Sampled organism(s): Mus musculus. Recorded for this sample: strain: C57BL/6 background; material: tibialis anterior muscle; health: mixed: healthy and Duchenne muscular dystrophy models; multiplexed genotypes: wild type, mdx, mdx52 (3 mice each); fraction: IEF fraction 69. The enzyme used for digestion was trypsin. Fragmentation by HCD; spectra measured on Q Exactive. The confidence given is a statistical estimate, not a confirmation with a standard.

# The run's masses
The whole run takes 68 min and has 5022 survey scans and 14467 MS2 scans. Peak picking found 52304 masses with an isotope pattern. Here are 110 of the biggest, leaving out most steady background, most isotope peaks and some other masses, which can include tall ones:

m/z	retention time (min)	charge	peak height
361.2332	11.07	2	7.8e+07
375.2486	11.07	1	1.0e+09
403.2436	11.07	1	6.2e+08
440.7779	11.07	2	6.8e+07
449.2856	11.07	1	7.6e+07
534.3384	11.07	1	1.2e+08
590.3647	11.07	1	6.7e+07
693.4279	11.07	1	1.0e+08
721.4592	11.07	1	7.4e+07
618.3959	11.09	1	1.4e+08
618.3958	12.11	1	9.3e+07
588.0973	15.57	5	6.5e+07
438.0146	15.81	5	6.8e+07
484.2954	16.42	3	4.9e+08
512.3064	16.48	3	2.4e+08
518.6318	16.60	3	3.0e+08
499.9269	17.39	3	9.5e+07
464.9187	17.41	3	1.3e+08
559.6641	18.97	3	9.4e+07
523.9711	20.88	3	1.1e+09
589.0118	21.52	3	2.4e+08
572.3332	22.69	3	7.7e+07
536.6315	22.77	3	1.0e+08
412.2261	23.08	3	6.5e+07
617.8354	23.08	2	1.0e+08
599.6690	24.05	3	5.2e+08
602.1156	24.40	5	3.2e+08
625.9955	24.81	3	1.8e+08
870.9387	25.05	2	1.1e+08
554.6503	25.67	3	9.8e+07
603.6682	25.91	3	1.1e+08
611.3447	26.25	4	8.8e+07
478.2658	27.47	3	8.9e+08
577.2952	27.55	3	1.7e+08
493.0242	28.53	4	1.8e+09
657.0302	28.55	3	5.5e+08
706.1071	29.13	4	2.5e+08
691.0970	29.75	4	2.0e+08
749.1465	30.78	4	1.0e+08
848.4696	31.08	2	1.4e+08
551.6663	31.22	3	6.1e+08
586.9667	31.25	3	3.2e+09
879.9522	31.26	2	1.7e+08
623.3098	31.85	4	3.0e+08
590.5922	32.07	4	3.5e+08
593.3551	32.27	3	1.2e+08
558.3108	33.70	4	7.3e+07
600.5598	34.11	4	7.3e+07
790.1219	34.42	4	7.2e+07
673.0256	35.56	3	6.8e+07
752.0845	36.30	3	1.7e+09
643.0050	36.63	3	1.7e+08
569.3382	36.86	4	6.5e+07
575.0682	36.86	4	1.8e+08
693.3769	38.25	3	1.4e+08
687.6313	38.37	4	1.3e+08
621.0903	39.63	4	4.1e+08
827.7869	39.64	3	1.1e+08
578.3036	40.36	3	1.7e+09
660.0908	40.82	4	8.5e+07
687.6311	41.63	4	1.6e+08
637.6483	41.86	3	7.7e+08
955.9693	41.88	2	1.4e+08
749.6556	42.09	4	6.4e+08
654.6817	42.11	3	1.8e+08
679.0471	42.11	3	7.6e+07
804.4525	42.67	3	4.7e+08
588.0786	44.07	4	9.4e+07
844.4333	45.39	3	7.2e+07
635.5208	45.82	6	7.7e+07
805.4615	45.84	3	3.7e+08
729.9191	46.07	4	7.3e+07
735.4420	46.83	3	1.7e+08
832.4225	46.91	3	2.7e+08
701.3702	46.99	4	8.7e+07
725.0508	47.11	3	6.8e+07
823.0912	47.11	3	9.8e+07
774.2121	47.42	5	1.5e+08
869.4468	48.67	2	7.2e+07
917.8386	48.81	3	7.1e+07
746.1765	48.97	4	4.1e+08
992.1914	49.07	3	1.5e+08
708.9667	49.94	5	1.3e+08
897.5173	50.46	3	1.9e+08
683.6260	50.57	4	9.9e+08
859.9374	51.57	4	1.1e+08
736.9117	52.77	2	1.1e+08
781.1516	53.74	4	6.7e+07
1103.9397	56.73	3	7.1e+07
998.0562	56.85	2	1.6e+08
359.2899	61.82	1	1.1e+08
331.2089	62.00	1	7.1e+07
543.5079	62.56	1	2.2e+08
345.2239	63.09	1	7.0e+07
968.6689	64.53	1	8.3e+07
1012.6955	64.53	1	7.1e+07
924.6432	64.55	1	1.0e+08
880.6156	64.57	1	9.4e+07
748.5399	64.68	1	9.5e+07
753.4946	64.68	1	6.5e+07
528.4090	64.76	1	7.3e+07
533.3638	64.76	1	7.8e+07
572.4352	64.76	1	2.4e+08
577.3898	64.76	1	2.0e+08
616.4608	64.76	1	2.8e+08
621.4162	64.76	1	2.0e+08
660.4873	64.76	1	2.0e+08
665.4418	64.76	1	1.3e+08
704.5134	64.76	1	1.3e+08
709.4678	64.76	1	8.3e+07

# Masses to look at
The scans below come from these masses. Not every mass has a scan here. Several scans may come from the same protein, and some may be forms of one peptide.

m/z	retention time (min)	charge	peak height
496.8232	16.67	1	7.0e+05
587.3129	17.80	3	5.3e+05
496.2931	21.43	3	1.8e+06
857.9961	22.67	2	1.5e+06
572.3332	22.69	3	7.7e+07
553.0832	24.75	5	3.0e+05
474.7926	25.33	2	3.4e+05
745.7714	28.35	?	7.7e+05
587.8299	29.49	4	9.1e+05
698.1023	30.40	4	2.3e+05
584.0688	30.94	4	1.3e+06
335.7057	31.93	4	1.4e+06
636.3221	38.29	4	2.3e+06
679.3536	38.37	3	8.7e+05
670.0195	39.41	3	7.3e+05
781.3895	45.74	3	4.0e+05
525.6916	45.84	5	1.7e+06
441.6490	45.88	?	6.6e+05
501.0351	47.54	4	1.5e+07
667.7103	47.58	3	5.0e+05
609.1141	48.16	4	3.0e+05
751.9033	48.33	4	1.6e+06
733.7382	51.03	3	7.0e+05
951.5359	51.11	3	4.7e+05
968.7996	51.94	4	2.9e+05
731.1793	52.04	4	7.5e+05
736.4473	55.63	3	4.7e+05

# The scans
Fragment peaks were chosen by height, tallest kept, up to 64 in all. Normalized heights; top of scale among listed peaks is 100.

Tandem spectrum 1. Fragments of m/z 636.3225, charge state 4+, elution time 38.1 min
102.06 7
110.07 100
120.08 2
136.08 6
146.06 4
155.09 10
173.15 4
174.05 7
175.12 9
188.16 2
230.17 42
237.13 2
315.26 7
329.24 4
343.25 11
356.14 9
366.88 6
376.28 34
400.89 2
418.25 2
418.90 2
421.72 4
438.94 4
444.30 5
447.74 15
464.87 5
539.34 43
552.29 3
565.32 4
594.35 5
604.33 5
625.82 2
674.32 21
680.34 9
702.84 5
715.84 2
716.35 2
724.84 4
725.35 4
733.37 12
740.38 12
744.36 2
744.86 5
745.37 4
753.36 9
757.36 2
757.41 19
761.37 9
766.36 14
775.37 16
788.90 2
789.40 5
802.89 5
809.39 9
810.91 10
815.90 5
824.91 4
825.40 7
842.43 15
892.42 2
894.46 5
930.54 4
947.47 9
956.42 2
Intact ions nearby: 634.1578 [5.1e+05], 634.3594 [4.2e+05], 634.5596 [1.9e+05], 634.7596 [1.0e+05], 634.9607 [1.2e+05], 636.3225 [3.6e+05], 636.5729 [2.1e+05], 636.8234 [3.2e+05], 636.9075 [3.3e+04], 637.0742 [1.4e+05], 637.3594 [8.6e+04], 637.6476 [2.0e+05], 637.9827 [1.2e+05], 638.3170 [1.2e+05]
Matches:
#1 [+229.1629]-LTC[+57.0215]EVDREDTTVHW[+31.9898]YK[+229.1629] (0.90)
Protein: Obscurin-like protein 1 (Obsl1, D3YYU8)
Fragment annotation: 102.06 imm. E; 110.07 imm. H; 136.08 imm. Y; 230.17 intact tag; 237.13 int. VH; 315.26 a1; 343.25 b1; 356.14 int. HW[+31.9898]; 376.28 y1; 444.30 b2; 447.74 y4 2+; 539.34 y2; 552.29 b7 2+; 604.33 b3; 674.32 b9 2+; 715.84 b10-H2O 2+; 716.35 b10-H2O 2+ isotope; 724.84 b10 2+; 725.35 b10 2+ isotope; 733.37 b4; 740.38 y3-NH3; 757.41 y3; 766.36 b11-H2O 2+; 775.37 b11 2+; 789.40 y10-H2O 2+; 815.90 b12-H2O 2+; 824.91 b12 2+; 825.40 b12 2+ isotope; 894.46 y4; 947.47 b6

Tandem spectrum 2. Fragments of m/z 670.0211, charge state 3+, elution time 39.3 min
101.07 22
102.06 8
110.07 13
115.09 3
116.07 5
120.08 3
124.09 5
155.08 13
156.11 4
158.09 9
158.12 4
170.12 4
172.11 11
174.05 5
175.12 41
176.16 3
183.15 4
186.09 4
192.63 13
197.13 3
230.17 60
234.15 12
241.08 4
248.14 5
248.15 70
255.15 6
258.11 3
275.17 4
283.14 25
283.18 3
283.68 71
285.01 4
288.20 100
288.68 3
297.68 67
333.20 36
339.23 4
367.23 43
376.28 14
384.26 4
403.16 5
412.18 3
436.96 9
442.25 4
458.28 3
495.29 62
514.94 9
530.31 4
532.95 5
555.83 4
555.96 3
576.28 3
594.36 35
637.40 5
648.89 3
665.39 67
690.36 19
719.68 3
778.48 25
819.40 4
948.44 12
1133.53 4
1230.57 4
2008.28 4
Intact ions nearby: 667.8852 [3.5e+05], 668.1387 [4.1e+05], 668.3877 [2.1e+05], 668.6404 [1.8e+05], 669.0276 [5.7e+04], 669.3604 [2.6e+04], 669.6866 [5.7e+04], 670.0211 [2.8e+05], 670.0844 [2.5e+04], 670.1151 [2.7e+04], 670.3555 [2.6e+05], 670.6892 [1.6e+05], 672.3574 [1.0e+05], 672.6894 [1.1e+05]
Matches:
#1 [+229.1629]-HQVALPGQEEPW[+3.9949]DIR (0.85)
Protein: Ubiquitin-related modifier 1 (Urm1, Q9D2P4)
Fragment annotation: 101.07 imm. Q; 102.06 imm. E; 110.07 imm. H; 155.08 int. PG; 158.09 y1-NH3; 175.12 y1; 186.09 int. GQ; 230.17 intact tag; 248.15 b2 2+; 258.11 int. QE; 283.14 int. PGQ; 288.20 y2; 288.68 b3-H2O 2+; 297.68 b3 2+; 333.20 b4 2+; 339.23 a1; 367.23 b1; 403.16 int. PW[+3.9949]D; 412.18 int. PGQE; 495.29 b2; 576.28 y4-NH3; 594.36 b3; 637.40 a4; 665.39 b4; 690.36 y5; 778.48 b5; 819.40 y6; 948.44 y7; 1133.53 y9; 1230.57 y10

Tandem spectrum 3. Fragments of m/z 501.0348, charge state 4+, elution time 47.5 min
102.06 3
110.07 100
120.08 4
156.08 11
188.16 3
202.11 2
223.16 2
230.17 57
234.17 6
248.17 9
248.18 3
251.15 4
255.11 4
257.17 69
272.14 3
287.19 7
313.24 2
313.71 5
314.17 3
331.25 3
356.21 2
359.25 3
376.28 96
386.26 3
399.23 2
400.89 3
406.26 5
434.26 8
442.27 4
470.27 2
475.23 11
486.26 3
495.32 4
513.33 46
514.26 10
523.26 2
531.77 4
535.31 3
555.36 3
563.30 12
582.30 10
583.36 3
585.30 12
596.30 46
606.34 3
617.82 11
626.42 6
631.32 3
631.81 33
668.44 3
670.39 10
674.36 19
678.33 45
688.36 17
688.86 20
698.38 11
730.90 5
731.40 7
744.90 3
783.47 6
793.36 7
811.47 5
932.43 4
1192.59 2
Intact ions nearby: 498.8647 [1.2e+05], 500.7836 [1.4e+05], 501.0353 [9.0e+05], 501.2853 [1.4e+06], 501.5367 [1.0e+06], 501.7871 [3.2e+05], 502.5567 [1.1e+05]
Matches:
#1 [+229.1629]-GFEDDRIEALLHK[+229.1629] (0.99)
Protein: Presequence protease, mitochondrial (Pitrm1, Q8K411)
Fragment annotation: 102.06 imm. E; 110.07 imm. H; 120.08 imm. F; 223.16 int. LH-CO; 230.17 intact tag; 251.15 int. LH; 257.17 y2 2+; 272.14 int. DR; 287.19 b1; 313.71 y3 2+; 314.17 int. IEA; 359.25 y1-NH3; 376.28 y1; 399.23 int. RIE; 406.26 a2; 434.26 b2; 470.27 int. RIEA; 475.23 b6 2+; 495.32 y2-H2O; 513.33 y2; 514.26 int. DRIE; 523.26 b7-NH3 2+; 531.77 b7 2+; 535.31 a3; 563.30 b3; 596.30 b8 2+; 626.42 y3; 631.81 b9 2+; 678.33 b4; 688.36 b10 2+; 688.86 b10 2+ isotope; 744.90 b11 2+; 793.36 b5; 932.43 b6-NH3

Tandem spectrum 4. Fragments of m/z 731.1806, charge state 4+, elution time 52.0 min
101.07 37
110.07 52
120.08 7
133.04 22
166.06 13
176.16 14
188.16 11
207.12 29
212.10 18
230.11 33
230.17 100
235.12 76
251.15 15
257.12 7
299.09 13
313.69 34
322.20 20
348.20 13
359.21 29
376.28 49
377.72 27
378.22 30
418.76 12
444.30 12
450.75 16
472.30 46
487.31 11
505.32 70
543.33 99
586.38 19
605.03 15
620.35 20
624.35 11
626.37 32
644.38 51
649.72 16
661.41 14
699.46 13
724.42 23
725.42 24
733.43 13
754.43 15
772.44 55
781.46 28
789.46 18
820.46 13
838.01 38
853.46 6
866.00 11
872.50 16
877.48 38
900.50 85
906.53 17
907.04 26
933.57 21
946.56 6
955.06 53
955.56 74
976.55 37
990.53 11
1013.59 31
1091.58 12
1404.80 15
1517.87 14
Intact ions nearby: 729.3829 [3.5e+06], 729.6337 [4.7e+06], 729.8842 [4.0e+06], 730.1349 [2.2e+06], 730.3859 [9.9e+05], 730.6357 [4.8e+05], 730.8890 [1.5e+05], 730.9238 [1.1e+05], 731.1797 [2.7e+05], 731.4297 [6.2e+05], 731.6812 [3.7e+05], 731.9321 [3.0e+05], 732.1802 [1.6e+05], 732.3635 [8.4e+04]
Matches:
#1 [+229.1629]-ELATQQLPHLLK[+229.1629]DVGSLDEK[+229.1629] (0.99)
Protein: Protein S100-A13 (S100a13, P97352)
Fragment annotation: 101.07 imm. Q; 110.07 imm. H; 207.12 int. PH-CO; 212.10 int. TQ-H2O; 230.11 int. TQ; 230.17 intact tag; 235.12 int. PH; 251.15 int. HL; 257.12 int. QQ; 348.20 int. LPH; 359.21 b1; 376.28 y1; 444.30 a2; 472.30 b2; 487.31 y2-H2O; 505.32 y2; 543.33 b3; 586.38 int. LK[+229.1629]D; 620.35 y3; 624.35 b9 2+; 626.37 b4-H2O; 644.38 b4; 699.46 int. LLK[+229.1629]D; 733.43 y4; 754.43 b5-H2O; 772.44 b5; 781.46 y10 2+; 820.46 y5; 838.01 y11 2+; 872.50 a6; 877.48 y6; 900.50 b6; 906.53 y12 2+; 907.04 y12 2+ isotope; 933.57 int. PHLLK[+229.1629]D; 946.56 y13-NH3 2+; 955.06 y13 2+; 955.56 y13 2+ isotope; 976.55 y7; 1013.59 b7; 1091.58 y8

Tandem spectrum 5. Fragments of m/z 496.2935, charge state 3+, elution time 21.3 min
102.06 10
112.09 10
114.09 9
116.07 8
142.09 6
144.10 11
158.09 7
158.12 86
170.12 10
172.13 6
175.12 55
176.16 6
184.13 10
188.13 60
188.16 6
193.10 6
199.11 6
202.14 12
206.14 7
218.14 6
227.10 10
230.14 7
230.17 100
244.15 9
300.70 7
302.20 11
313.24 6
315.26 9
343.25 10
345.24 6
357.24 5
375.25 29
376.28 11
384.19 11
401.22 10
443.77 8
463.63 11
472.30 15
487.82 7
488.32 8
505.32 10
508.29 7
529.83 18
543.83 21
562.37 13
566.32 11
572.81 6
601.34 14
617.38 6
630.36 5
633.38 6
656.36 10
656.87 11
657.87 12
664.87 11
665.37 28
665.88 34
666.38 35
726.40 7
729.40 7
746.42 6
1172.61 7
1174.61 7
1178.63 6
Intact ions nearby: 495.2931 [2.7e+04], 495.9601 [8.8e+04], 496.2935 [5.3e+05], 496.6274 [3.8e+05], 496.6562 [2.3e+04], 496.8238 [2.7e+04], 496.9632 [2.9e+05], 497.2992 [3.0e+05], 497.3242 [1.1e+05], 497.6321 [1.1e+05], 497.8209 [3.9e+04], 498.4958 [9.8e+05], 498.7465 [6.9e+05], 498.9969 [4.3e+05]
Matches:
#1 [+229.1629]-LEEQK[+229.1629]PER (0.99)
Protein: Translationally-controlled tumor protein (Tpt1, P63028)
Fragment annotation: 102.06 imm. E; 112.09 imm. R-NH3; 158.09 y1-NH3; 175.12 y1; 230.17 intact tag; 315.26 a1; 343.25 b1; 384.19 y3-NH3; 401.22 y3; 443.77 y5 2+; 472.30 b2; 508.29 y6 2+; 543.83 b5 2+; 572.81 y7 2+; 601.34 b3; 729.40 b4

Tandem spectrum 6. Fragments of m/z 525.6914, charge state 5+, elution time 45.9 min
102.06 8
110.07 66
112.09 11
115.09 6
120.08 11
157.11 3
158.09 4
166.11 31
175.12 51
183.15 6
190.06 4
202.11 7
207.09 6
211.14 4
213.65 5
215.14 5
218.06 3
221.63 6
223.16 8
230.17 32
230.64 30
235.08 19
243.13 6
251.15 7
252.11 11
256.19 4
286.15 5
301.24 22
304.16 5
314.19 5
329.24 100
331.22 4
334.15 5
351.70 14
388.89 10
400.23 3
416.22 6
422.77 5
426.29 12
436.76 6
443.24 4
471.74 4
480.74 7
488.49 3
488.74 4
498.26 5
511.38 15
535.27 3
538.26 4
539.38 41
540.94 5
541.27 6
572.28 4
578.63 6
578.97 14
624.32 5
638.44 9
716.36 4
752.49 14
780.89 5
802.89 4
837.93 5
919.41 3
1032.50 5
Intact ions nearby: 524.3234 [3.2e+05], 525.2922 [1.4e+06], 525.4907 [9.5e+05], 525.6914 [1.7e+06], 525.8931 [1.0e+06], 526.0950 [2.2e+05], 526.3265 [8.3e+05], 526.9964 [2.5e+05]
Matches:
#1 [+229.1629]-VPIVNHLEFLRDEELEERR picked at isotope +2 (0.99)
Protein: E3 ubiquitin-protein ligase HUWE1 (Huwe1, Q7TMY8)
Fragment annotation: 102.06 imm. E; 110.07 imm. H; 112.09 imm. R-NH3; 120.08 imm. F; 157.11 y1-H2O; 158.09 y1-NH3; 166.11 y2 2+; 175.12 y1; 183.15 int. PI-CO; 211.14 int. PI; 215.14 int. LE-CO; 221.63 y3-H2O 2+; 223.16 int. HL-CO; 230.17 intact tag; 230.64 y3 2+; 243.13 int. LE; 251.15 int. HL; 252.11 int. NH; 286.15 y4-H2O 2+; 301.24 a1; 314.19 y2-NH3; 329.24 b1; 331.22 y2; 351.70 y5 2+; 416.22 y6 2+; 426.29 b2; 436.76 b6-NH3 2+; 443.24 y3-NH3; 471.74 y7-H2O 2+; 480.74 y7 2+; 511.38 a3; 538.26 y8 2+; 539.38 b3; 540.94 y12 3+; 541.27 y12 3+ isotope; 572.28 y4-NH3; 578.63 y13 3+; 578.97 y13 3+ isotope; 624.32 y14 3+; 638.44 b4; 752.49 b5

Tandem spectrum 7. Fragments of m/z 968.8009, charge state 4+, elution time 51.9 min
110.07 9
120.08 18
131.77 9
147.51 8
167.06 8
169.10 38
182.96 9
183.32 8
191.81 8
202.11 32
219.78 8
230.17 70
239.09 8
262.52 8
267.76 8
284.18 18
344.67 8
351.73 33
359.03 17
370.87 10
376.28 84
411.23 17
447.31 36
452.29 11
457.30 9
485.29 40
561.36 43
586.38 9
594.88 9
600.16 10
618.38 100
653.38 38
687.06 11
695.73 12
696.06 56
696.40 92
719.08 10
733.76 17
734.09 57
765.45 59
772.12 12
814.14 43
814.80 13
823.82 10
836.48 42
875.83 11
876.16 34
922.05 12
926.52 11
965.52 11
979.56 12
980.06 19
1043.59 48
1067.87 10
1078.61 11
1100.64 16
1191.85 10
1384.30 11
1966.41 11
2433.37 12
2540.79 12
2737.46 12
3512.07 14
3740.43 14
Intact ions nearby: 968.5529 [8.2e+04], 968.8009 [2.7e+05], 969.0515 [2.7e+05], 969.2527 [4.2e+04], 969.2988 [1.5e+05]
Matches:
#1 [+229.1629]-K[+229.1629]DQTPGK[+229.1629]GTLEDQIIQANPALEAFGNAK[+229.1629] picked at isotope +1 (0.98)
Protein: Myosin-7 (Myh7, Q91Z83)
Fragment annotation: 120.08 imm. F; 169.10 int. PA; 230.17 intact tag; 351.73 b2 2+; 376.28 y1; 411.23 int. PALE; 447.31 y2; 561.36 y3; 618.38 y4; 653.38 b12 3+; 696.06 b13 3+; 696.40 b13 3+ isotope; 733.76 b14 3+; 734.09 b14 3+ isotope; 765.45 y5; 814.14 b16 3+; 836.48 y6; 875.83 b18 3+; 876.16 b18 3+ isotope; 922.05 b11 2+; 965.52 y7; 979.56 b12 2+; 980.06 b12 2+ isotope; 1043.59 b13 2+; 1078.61 y8

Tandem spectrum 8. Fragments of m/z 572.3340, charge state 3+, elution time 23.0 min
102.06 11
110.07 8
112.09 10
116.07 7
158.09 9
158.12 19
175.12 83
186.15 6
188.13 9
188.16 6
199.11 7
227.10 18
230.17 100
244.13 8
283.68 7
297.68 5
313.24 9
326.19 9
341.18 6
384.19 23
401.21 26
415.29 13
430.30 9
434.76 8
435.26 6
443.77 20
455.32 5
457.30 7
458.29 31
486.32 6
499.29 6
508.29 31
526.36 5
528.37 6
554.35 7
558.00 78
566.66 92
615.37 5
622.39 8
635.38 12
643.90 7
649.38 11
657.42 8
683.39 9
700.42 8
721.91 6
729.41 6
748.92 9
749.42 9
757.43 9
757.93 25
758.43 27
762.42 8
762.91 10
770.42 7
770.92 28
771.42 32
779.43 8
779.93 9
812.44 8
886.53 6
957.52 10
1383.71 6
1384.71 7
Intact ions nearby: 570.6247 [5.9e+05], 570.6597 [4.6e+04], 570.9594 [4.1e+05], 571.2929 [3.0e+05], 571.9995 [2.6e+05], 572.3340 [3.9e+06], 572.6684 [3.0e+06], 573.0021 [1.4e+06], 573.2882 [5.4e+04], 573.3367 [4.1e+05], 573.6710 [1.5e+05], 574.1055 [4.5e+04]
Compared with scan 5, this peptide measures about 228.12 Da heavier. The peaks in common include that scan's y1, y3, y5 2+ and y6 2+.
Matches:
#1 [+229.1629]-K[+100.0160]LEEQK[+229.1629]PER (0.90)
Protein: Translationally-controlled tumor protein (Tpt1, P63028)
Fragment annotation: 102.06 imm. E; 112.09 imm. R-NH3; 158.09 y1-NH3; 175.12 y1; 230.17 intact tag; 384.19 y3-NH3; 401.21 y3; 434.76 y5-H2O 2+; 435.26 y5-NH3 2+; 443.77 y5 2+; 499.29 y6-H2O 2+; 508.29 y6 2+; 566.66 parent-NH3 3+; 615.37 int. EQK[+229.1629]; 649.38 b6-NH3 2+; 762.42 b8-NH3 2+; 886.53 y5

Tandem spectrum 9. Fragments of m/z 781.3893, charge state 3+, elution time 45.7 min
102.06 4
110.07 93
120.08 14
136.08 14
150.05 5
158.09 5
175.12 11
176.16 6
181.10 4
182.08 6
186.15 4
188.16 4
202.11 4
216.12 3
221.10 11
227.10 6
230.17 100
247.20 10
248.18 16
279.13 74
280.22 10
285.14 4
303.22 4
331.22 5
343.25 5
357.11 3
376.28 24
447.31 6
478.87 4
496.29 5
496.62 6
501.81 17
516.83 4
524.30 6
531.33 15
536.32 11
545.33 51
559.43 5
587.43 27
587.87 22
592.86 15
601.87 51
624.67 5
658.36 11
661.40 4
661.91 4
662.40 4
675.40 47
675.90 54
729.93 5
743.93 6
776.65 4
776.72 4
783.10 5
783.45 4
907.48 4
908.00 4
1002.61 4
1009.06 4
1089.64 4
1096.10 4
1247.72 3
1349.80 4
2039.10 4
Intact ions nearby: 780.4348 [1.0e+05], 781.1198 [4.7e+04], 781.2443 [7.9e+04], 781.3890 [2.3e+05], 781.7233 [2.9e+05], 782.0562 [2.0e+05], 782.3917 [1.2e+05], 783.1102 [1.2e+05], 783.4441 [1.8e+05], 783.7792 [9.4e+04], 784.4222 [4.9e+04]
Matches:
#1 [+229.1629]-K[+229.1629]PFGNSLFHM[+15.9949]EDGEPY (0.99)
Protein: LIM domain-binding protein 3 (Ldb3, Q9JKS4)
Fragment annotation: 102.06 imm. E; 110.07 imm. H; 120.08 imm. F; 136.08 imm. Y; 182.08 y1; 227.10 int. EP; 230.17 intact tag; 279.13 y2; 285.14 int. FH; 501.81 b5 2+; 536.32 b6-H2O 2+; 545.33 b6 2+; 559.43 a1; 587.43 b1; 592.86 b7-H2O 2+; 601.87 b7 2+; 675.40 b8 2+; 675.90 b8 2+ isotope; 743.93 b9 2+; 1002.61 b5; 1089.64 b6; 1349.80 b8

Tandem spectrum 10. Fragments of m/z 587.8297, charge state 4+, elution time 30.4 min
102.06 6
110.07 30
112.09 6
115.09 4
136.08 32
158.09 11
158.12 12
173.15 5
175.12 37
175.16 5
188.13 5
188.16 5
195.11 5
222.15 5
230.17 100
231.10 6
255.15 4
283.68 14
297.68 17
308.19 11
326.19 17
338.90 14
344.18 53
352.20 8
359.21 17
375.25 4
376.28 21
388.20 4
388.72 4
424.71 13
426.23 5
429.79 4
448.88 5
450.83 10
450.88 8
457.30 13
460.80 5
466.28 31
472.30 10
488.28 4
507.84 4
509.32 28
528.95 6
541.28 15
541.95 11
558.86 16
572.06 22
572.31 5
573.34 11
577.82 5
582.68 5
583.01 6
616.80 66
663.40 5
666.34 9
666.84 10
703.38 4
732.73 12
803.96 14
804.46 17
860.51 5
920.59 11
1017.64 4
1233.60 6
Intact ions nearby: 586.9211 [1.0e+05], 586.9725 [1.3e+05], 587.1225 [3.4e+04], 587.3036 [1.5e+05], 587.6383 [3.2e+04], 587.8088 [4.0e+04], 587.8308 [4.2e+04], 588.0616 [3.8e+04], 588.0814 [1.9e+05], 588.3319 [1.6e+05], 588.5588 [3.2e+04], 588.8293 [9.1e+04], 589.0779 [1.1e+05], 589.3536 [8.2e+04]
Matches:
#1 [+229.1629]-GREDSLTEDVPPK[+229.1629]PPPR (0.90)
Protein: Sodium/hydrogen exchanger 2 (Slc9a2, Q3ZAS0)
Fragment annotation: 102.06 imm. E; 112.09 imm. R-NH3; 158.09 y1-NH3; 175.12 y1; 222.15 b2 2+; 230.17 intact tag; 255.15 y2-NH3; 344.18 b4 2+; 352.20 y3-NH3; 460.80 y6 2+; 466.28 y4; 509.32 y7 2+; 558.86 y8 2+; 616.80 b9 2+; 666.34 b10 2+; 666.84 b10 2+ isotope; 920.59 y6; 1017.64 y7

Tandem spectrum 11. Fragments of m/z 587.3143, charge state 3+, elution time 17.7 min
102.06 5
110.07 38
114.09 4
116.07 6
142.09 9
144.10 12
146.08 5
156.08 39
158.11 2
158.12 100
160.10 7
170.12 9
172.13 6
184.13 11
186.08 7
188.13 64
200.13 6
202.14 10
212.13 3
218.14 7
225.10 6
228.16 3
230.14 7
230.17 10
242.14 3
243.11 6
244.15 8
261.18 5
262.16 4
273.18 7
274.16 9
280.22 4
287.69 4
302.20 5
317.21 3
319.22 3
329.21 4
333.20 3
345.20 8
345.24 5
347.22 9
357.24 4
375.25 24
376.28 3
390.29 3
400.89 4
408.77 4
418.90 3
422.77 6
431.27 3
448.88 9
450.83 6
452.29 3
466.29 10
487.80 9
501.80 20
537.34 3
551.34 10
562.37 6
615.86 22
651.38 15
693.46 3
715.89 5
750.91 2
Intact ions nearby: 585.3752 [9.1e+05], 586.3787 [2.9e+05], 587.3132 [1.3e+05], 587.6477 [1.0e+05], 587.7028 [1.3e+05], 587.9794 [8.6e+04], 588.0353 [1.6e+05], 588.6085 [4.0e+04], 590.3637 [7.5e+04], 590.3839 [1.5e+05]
Matches:
#1 [+229.1629]-K[+229.1629]QESAVEAESSH (0.99)
Protein: Transforming, acidic coiled-coil containing protein 2 (Tacc2, E9Q8T1)
Fragment annotation: 102.06 imm. E; 110.07 imm. H; 156.08 y1; 225.10 y2-H2O; 230.17 intact tag; 243.11 y2; 422.77 b3 2+; 466.29 b4 2+; 501.80 b5 2+; 551.34 b6 2+; 615.86 b7 2+; 651.38 b8 2+; 715.89 b9 2+; 750.91 b10-NH3 2+

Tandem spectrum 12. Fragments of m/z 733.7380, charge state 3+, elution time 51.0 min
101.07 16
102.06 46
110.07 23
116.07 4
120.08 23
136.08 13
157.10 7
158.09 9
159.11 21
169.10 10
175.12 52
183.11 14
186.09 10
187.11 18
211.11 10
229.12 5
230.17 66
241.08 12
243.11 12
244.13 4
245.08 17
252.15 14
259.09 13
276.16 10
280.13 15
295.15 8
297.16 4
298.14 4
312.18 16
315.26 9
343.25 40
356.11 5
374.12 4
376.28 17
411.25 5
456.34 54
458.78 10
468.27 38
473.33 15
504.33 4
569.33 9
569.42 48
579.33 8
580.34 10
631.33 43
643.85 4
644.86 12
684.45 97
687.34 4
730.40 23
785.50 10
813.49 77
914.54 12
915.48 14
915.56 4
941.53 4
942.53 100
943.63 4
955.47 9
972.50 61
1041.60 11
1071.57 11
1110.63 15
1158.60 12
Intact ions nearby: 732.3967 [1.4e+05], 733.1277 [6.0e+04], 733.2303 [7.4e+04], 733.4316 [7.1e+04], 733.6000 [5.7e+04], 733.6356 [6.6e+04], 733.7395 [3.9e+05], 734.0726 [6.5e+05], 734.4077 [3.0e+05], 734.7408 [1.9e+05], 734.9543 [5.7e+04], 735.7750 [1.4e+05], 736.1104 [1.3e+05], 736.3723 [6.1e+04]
Matches:
#1 [+229.1629]-LLLDEEVSVGGQVYGVHR (0.99)
Protein: Kelch-like 33 (Klhl33, A0A2I3BRZ3)
Fragment annotation: 101.07 imm. Q; 102.06 imm. E; 110.07 imm. H; 136.08 imm. Y; 157.10 int. VG; 158.09 y1-NH3; 159.11 int. VS-CO; 169.10 int. VS-H2O; 175.12 y1; 186.09 int. GQ; 187.11 int. VS; 229.12 int. LD; 230.17 intact tag; 241.08 int. EE-H2O; 243.11 int. GGQ; 244.13 int. SVG; 245.08 int. DE; 259.09 int. EE; 295.15 y2-NH3; 312.18 y2; 315.26 a1; 343.25 b1; 356.11 int. DEE-H2O; 374.12 int. DEE; 411.25 y3; 456.34 b2; 468.27 y4; 569.42 b3; 631.33 y5; 684.45 b4; 730.40 y6; 785.50 a5; 813.49 b5; 914.54 a6; 915.48 y8; 942.53 b6; 955.47 y9-NH3; 972.50 y9; 1041.60 b7; 1071.57 y10; 1110.63 b8-H2O; 1158.60 y11

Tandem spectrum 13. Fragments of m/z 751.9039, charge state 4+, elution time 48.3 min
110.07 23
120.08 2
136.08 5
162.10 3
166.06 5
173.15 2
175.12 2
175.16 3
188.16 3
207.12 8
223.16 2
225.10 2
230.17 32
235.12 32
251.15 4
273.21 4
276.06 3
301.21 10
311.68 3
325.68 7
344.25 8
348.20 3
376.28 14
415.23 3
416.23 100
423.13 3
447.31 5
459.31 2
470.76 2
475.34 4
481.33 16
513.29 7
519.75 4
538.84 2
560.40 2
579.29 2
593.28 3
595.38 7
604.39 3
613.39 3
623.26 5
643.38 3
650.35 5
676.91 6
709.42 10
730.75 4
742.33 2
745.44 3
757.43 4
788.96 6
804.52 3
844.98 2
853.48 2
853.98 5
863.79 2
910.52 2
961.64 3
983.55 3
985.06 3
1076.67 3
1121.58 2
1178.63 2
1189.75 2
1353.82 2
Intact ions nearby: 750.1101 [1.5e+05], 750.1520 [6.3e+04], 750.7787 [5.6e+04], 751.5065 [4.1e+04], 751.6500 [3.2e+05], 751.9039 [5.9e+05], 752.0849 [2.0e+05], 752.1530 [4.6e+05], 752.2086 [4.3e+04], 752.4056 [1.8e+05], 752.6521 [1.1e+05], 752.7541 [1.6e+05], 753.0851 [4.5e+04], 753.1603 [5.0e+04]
Matches:
#1 [+229.1629]-ADPHLC[+57.0215]DFLESHYLDK[+229.1629]EVK[+229.1629] picked at isotope +1 (0.99)
Protein: Ferritin (Q3UL79)
Fragment annotation: 110.07 imm. H; 120.08 imm. F; 136.08 imm. Y; 207.12 int. PH-CO; 223.16 int. HL-CO; 225.10 int. SH; 230.17 intact tag; 235.12 int. PH; 251.15 int. HL; 273.21 a1; 276.06 int. C[+57.0215]D; 301.21 b1; 325.68 b4 2+; 348.20 int. PHL; 376.28 y1; 416.23 b2; 423.13 int. C[+57.0215]DF; 475.34 y2; 481.33 y4 2+; 513.29 b3; 519.75 b7 2+; 538.84 y5 2+; 593.28 b8 2+; 595.38 y6 2+; 604.39 y3; 623.26 int. PHLC[+57.0215]D; 650.35 b4; 676.91 y7 2+; 745.44 y8 2+; 788.96 y9 2+; 853.48 y10 2+; 853.98 y10 2+ isotope; 961.64 y4; 983.55 y12 2+; 1076.67 y5; 1189.75 y6

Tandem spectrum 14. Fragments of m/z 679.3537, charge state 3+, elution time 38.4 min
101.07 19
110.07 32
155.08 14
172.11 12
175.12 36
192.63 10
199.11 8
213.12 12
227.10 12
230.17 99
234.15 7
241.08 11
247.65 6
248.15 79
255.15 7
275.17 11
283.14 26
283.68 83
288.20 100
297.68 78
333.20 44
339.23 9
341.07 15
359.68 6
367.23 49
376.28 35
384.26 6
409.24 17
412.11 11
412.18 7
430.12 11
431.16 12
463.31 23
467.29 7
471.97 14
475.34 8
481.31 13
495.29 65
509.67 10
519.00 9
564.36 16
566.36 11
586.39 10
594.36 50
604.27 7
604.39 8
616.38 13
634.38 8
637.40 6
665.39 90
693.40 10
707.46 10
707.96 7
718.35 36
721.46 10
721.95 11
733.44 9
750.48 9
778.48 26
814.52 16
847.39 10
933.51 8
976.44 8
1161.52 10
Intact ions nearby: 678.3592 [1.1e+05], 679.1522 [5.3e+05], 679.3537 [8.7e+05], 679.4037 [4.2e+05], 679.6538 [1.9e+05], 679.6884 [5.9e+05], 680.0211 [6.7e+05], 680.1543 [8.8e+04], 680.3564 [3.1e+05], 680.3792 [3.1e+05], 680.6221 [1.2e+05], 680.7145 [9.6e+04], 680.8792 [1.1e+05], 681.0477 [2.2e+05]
Against scan 2, the neutral mass is about 28.00 Da heavier. Recurring here: scan 2's b2 2+, b3, b3 2+, b4, b4 2+, b5, y1 and y2. Shifted by that mass: that scan's y5 to 718.35, y6 to 847.39, y7 to 976.44, y9 to 1161.52.
Matches:
#1 [+229.1629]-HQVALPGQEEPW[+31.9898]DIR (0.85)
Protein: Ubiquitin-related modifier 1 (Urm1, Q9D2P4)
Fragment annotation: 101.07 imm. Q; 110.07 imm. H; 155.08 int. PG; 175.12 y1; 199.11 int. EP-CO; 227.10 int. EP; 230.17 intact tag; 248.15 b2 2+; 283.14 int. PGQ; 288.20 y2; 297.68 b3 2+; 333.20 b4 2+; 339.23 a1; 359.68 y5 2+; 367.23 b1; 412.18 int. PGQE; 431.16 int. PW[+31.9898]D; 467.29 a2; 495.29 b2; 566.36 a3; 594.36 b3; 604.27 y4-NH3; 637.40 a4; 665.39 b4; 718.35 y5; 750.48 a5; 778.48 b5; 847.39 y6; 976.44 y7; 1161.52 y9

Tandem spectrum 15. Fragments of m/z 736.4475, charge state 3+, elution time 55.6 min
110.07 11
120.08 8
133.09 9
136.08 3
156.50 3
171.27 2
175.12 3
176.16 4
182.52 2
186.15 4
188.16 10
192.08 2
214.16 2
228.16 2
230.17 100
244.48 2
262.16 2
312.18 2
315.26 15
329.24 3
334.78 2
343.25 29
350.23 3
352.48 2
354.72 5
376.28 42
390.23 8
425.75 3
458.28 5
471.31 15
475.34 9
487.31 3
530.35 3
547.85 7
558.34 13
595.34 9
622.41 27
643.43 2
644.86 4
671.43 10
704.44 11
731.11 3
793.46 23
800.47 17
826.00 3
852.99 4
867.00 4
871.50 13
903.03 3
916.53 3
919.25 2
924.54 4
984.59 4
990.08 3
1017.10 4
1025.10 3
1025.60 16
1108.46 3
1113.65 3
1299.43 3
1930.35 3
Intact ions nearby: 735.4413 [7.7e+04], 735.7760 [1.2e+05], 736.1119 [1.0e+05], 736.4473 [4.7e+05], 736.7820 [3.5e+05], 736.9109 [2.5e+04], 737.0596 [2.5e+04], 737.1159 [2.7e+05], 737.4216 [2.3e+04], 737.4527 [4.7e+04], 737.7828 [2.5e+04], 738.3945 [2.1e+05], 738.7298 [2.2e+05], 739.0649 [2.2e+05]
Matches:
#1 [+229.1629]-LQSLEAIEK[+229.1629]DFVK[+229.1629] (0.99)
Protein: Filamin A-interacting protein 1-like (Filip1l, Q6P6L0)
Fragment annotation: 120.08 imm. F; 230.17 intact tag; 315.26 a1; 343.25 b1; 376.28 y1; 471.31 b2; 475.34 y2; 487.31 int. EK[+229.1629]; 530.35 a3; 547.85 y5 2+; 558.34 b3; 622.41 y3; 671.43 b4; 704.44 y8 2+; 793.46 b10 2+; 800.47 b5; 867.00 b11 2+; 871.50 b6; 916.53 b12 2+; 924.54 y12-NH3 2+; 984.59 b7

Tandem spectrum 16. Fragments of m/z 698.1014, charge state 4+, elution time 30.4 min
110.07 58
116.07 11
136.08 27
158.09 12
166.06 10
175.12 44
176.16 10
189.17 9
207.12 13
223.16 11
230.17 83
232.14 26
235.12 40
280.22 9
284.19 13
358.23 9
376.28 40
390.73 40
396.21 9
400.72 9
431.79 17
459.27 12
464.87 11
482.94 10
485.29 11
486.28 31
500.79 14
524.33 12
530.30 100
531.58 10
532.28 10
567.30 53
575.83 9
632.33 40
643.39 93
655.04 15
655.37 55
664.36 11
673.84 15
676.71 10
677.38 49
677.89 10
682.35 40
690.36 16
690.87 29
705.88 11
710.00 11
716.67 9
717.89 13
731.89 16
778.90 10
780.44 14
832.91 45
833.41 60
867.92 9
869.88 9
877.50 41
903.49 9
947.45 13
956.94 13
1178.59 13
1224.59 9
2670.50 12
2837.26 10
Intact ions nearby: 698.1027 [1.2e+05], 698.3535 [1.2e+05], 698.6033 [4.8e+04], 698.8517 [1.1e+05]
Matches: no peptide assigned

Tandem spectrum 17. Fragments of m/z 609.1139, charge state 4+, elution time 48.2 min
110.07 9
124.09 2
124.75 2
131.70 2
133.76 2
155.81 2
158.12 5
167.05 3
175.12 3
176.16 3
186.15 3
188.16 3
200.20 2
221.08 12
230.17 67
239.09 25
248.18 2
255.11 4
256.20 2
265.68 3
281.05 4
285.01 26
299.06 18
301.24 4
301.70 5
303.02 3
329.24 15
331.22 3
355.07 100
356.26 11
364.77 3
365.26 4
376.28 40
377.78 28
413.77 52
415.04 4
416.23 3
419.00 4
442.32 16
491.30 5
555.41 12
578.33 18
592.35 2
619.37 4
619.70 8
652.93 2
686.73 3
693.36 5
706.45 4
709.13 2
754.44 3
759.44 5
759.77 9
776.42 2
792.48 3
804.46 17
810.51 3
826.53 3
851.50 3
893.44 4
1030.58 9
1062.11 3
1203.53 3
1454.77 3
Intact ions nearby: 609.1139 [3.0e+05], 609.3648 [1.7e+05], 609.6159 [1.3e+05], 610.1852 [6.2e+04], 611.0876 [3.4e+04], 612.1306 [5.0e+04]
Matches:
#1 [+229.1629]-VLIRDPFK[+229.1629]LAEDSDK[+229.1629] (0.99)
Protein: Arsenite methyltransferase (As3mt, Q91WU5)
Fragment annotation: 230.17 intact tag; 301.24 a1; 329.24 b1; 356.26 b4 2+; 376.28 y1; 413.77 b5 2+; 442.32 b2; 491.30 y2; 555.41 b3; 578.33 y3; 619.37 b12 3+; 619.70 b12 3+ isotope; 686.73 b14 3+; 693.36 y4; 804.46 y10 2+; 826.53 b5; 893.44 y6

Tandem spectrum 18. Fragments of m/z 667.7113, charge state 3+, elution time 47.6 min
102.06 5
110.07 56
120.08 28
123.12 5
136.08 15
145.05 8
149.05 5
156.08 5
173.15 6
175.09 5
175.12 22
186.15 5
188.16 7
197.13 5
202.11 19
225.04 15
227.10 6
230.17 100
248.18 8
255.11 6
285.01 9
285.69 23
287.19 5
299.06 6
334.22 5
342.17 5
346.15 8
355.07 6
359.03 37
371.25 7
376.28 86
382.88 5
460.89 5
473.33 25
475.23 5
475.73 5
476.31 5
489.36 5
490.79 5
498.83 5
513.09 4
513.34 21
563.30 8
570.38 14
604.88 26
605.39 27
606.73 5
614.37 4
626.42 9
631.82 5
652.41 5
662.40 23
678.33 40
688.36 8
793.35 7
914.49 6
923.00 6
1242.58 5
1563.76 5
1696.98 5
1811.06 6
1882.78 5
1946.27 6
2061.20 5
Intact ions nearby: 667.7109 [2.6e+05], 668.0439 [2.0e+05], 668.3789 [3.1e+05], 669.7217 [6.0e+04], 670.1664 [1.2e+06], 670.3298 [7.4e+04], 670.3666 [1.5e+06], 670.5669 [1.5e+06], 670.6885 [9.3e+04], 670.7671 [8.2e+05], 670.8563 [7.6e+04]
Same neutral mass as scan 3, in a different charge state and at about the same time. Shared peaks include that scan's b4, b5, b6 2+, b9 2+, b10 2+, y1, y2 and y3.
Matches:
#1 [+229.1629]-GFEDDRIEALLHK[+229.1629] (0.99)
Protein: Presequence protease, mitochondrial (Pitrm1, Q8K411)
Fragment annotation: 102.06 imm. E; 110.07 imm. H; 120.08 imm. F; 230.17 intact tag; 287.19 b1; 376.28 y1; 475.23 b6 2+; 475.73 b6 2+ isotope; 513.34 y2; 563.30 b3; 604.88 y8 2+; 605.39 y8 2+ isotope; 626.42 y3; 631.82 b9 2+; 662.40 y9 2+; 678.33 b4; 688.36 b10 2+; 793.35 b5

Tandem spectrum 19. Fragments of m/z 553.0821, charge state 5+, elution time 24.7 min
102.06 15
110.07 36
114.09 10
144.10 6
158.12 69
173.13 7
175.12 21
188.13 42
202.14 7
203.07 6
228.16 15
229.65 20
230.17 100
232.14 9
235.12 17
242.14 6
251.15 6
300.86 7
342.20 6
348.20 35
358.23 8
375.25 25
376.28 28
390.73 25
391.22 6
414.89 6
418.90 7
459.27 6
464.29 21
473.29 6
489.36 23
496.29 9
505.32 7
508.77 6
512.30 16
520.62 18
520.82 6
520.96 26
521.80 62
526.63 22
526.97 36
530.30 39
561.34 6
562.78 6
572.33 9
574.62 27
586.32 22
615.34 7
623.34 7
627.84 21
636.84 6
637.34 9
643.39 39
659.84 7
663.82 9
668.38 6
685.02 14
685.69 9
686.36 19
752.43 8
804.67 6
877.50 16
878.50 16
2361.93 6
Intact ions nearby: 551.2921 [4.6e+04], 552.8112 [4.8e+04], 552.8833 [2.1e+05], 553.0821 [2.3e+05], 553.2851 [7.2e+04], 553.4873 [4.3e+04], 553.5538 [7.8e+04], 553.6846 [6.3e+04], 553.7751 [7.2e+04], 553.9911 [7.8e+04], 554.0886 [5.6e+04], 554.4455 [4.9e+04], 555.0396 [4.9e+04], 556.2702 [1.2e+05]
Matches:
#1 [+229.1629]-QM[+15.9949]EK[+229.1629]DETVSDC[+57.0215]SPHIANIGR (0.99)
Protein: F-actin-capping protein subunit beta (Capzb, P47757)
Fragment annotation: 102.06 imm. E; 110.07 imm. H; 175.12 y1; 230.17 intact tag; 232.14 y2; 348.20 int. PHI; 358.23 b1; 390.73 y7 2+; 459.27 y4; 496.29 b4 2+; 530.30 y5; 562.78 y10 2+; 643.39 y6; 659.84 b7-H2O 2+; 663.82 y12 2+; 877.50 y8; 878.50 y8 isotope

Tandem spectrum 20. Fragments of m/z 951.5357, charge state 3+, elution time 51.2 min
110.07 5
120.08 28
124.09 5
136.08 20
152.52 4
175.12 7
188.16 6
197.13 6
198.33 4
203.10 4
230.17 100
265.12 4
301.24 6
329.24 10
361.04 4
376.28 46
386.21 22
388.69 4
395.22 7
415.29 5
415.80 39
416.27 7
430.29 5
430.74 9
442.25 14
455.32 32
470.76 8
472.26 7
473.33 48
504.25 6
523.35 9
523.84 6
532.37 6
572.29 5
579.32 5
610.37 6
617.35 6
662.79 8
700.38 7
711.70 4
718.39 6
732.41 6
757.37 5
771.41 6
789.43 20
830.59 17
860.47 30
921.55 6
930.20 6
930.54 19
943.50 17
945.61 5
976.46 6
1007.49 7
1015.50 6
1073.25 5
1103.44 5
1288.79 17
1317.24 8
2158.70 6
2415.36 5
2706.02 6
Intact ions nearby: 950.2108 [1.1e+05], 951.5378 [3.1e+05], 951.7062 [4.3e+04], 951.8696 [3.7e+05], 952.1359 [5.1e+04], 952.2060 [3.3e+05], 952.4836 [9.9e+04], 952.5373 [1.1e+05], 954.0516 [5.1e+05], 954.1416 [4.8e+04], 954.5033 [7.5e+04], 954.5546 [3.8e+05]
Matches:
#1 [+229.1629]-VSGGSTAAM[+15.9949]ITETIIETDK[+229.1629]PK[+229.1629] (0.99)
Protein: Coatomer subunit delta (Arcn1, Q5XJY5)
Fragment annotation: 230.17 intact tag; 301.24 a1; 329.24 b1; 376.28 y1; 415.80 y3 2+; 416.27 b2; 455.32 y2-H2O; 473.33 y2; 523.84 y5 2+; 617.35 b5; 700.38 b6-H2O; 718.39 b6; 789.43 b7; 830.59 y3; 860.47 b8; 930.20 parent-CH4SO 3+; 930.54 parent-CH4SO 3+ isotope; 943.50 b9-CH4SO; 945.61 y4; 1007.49 b9; 1288.79 y7

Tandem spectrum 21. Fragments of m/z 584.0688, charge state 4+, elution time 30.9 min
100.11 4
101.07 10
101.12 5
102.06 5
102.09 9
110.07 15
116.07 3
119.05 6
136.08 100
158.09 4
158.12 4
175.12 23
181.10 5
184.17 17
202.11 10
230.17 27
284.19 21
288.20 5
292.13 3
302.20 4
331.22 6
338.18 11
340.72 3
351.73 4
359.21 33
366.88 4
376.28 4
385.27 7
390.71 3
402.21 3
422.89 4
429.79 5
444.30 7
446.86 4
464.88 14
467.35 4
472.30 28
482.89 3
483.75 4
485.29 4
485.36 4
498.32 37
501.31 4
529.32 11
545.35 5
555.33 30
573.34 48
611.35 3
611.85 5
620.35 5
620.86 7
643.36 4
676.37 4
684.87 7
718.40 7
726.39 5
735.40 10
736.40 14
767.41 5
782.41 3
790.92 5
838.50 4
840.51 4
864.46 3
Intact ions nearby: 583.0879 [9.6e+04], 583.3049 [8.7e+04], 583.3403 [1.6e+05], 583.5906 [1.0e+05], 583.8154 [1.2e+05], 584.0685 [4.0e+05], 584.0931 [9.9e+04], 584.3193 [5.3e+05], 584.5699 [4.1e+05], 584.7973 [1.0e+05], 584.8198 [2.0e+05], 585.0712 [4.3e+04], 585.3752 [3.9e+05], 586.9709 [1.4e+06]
Matches:
#1 [+229.1629]-ELTYQTEEDHK[+229.1629]NVLR (0.75)
Fragment annotation: 101.07 imm. Q; 102.06 imm. E; 110.07 imm. H; 136.08 imm. Y; 158.09 y1-NH3; 175.12 y1; 230.17 intact tag; 288.20 y2; 292.13 int. YQ; 331.22 a1; 359.21 b1; 429.79 y5 2+; 444.30 a2; 472.30 b2; 498.32 y6 2+; 501.31 y4; 545.35 a3; 555.33 b3-H2O; 573.34 b3; 611.35 y8-H2O 2+; 611.85 y8-NH3 2+; 620.35 y8 2+; 620.86 y8 2+ isotope; 684.87 y9 2+; 718.40 b4-H2O; 726.39 y10-H2O 2+; 735.40 y10 2+; 736.40 b4; 790.92 y11-NH3 2+; 864.46 b5

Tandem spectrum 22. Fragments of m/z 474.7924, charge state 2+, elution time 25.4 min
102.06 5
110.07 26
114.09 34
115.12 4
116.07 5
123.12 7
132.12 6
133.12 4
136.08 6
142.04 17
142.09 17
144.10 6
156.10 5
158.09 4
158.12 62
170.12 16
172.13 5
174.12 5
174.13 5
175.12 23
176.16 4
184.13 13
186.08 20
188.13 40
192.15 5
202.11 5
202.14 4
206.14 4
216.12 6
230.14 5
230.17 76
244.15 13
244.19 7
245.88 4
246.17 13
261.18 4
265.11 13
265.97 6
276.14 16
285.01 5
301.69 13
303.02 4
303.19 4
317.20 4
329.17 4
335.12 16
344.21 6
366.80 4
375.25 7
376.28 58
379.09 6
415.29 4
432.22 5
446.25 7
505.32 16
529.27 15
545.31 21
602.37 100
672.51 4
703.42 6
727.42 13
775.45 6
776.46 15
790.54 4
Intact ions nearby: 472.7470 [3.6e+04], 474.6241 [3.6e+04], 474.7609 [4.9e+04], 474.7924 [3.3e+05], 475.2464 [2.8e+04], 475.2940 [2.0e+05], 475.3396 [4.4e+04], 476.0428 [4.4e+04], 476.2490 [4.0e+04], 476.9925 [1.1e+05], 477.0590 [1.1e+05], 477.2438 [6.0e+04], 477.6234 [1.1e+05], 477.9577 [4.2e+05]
Matches: no reliable match

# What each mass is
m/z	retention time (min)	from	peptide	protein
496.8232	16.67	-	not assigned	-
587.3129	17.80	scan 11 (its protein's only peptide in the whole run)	[+229.1629]-K[+229.1629]QESAVEAESSH	Tacc2 (rests on one peptide)
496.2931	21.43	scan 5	[+229.1629]-LEEQK[+229.1629]PER	Tpt1
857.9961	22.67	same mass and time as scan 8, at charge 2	[+229.1629]-K[+100.0160]LEEQK[+229.1629]PER	Tpt1
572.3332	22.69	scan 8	[+229.1629]-K[+100.0160]LEEQK[+229.1629]PER	Tpt1
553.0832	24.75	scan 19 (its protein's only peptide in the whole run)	[+229.1629]-QM[+15.9949]EK[+229.1629]DETVSDC[+57.0215]SPHIANIGR	Capzb (rests on one peptide)
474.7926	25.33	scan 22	not assigned	-
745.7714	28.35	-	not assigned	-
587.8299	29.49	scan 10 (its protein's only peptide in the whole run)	[+229.1629]-GREDSLTEDVPPK[+229.1629]PPPR	Slc9a2 (rests on one peptide)
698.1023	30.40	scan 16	not assigned	-
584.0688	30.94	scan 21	[+229.1629]-ELTYQTEEDHK[+229.1629]NVLR (uncertain)	-
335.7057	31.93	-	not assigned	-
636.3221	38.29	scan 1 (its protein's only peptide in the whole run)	[+229.1629]-LTC[+57.0215]EVDREDTTVHW[+31.9898]YK[+229.1629]	Obsl1 (rests on one peptide)
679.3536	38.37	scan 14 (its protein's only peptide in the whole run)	[+229.1629]-HQVALPGQEEPW[+31.9898]DIR	Urm1 (rests on one peptide)
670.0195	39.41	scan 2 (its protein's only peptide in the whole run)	[+229.1629]-HQVALPGQEEPW[+3.9949]DIR	Urm1 (rests on one peptide)
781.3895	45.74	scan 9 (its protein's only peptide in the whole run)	[+229.1629]-K[+229.1629]PFGNSLFHM[+15.9949]EDGEPY	Ldb3 (rests on one peptide)
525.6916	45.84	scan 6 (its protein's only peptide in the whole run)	[+229.1629]-VPIVNHLEFLRDEELEERR picked at isotope +2	Huwe1 (rests on one peptide)
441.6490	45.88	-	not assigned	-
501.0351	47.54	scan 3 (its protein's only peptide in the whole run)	[+229.1629]-GFEDDRIEALLHK[+229.1629]	Pitrm1 (rests on one peptide)
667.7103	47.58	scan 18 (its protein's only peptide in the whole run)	[+229.1629]-GFEDDRIEALLHK[+229.1629]	Pitrm1 (rests on one peptide)
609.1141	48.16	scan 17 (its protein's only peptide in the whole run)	[+229.1629]-VLIRDPFK[+229.1629]LAEDSDK[+229.1629]	As3mt (rests on one peptide)
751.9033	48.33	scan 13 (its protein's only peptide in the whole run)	[+229.1629]-ADPHLC[+57.0215]DFLESHYLDK[+229.1629]EVK[+229.1629] picked at isotope +1	Ferritin (Q3UL79) (rests on one peptide)
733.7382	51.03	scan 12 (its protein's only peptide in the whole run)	[+229.1629]-LLLDEEVSVGGQVYGVHR	Klhl33 (rests on one peptide)
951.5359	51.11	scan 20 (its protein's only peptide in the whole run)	[+229.1629]-VSGGSTAAM[+15.9949]ITETIIETDK[+229.1629]PK[+229.1629]	Arcn1 (rests on one peptide)
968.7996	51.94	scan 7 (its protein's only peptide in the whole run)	[+229.1629]-K[+229.1629]DQTPGK[+229.1629]GTLEDQIIQANPALEAFGNAK[+229.1629] picked at isotope +1	Myh7 (rests on one peptide)
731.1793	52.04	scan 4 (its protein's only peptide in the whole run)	[+229.1629]-ELATQQLPHLLK[+229.1629]DVGSLDEK[+229.1629]	S100a13 (rests on one peptide)
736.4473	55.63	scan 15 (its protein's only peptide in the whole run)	[+229.1629]-LQSLEAIEK[+229.1629]DFVK[+229.1629]	Filip1l (rests on one peptide)

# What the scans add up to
- Scans 5 and 8: 2 peptides of Translationally-controlled tumor protein (Tpt1, P63028). These scans cover residues 102-110 of its 172 residues.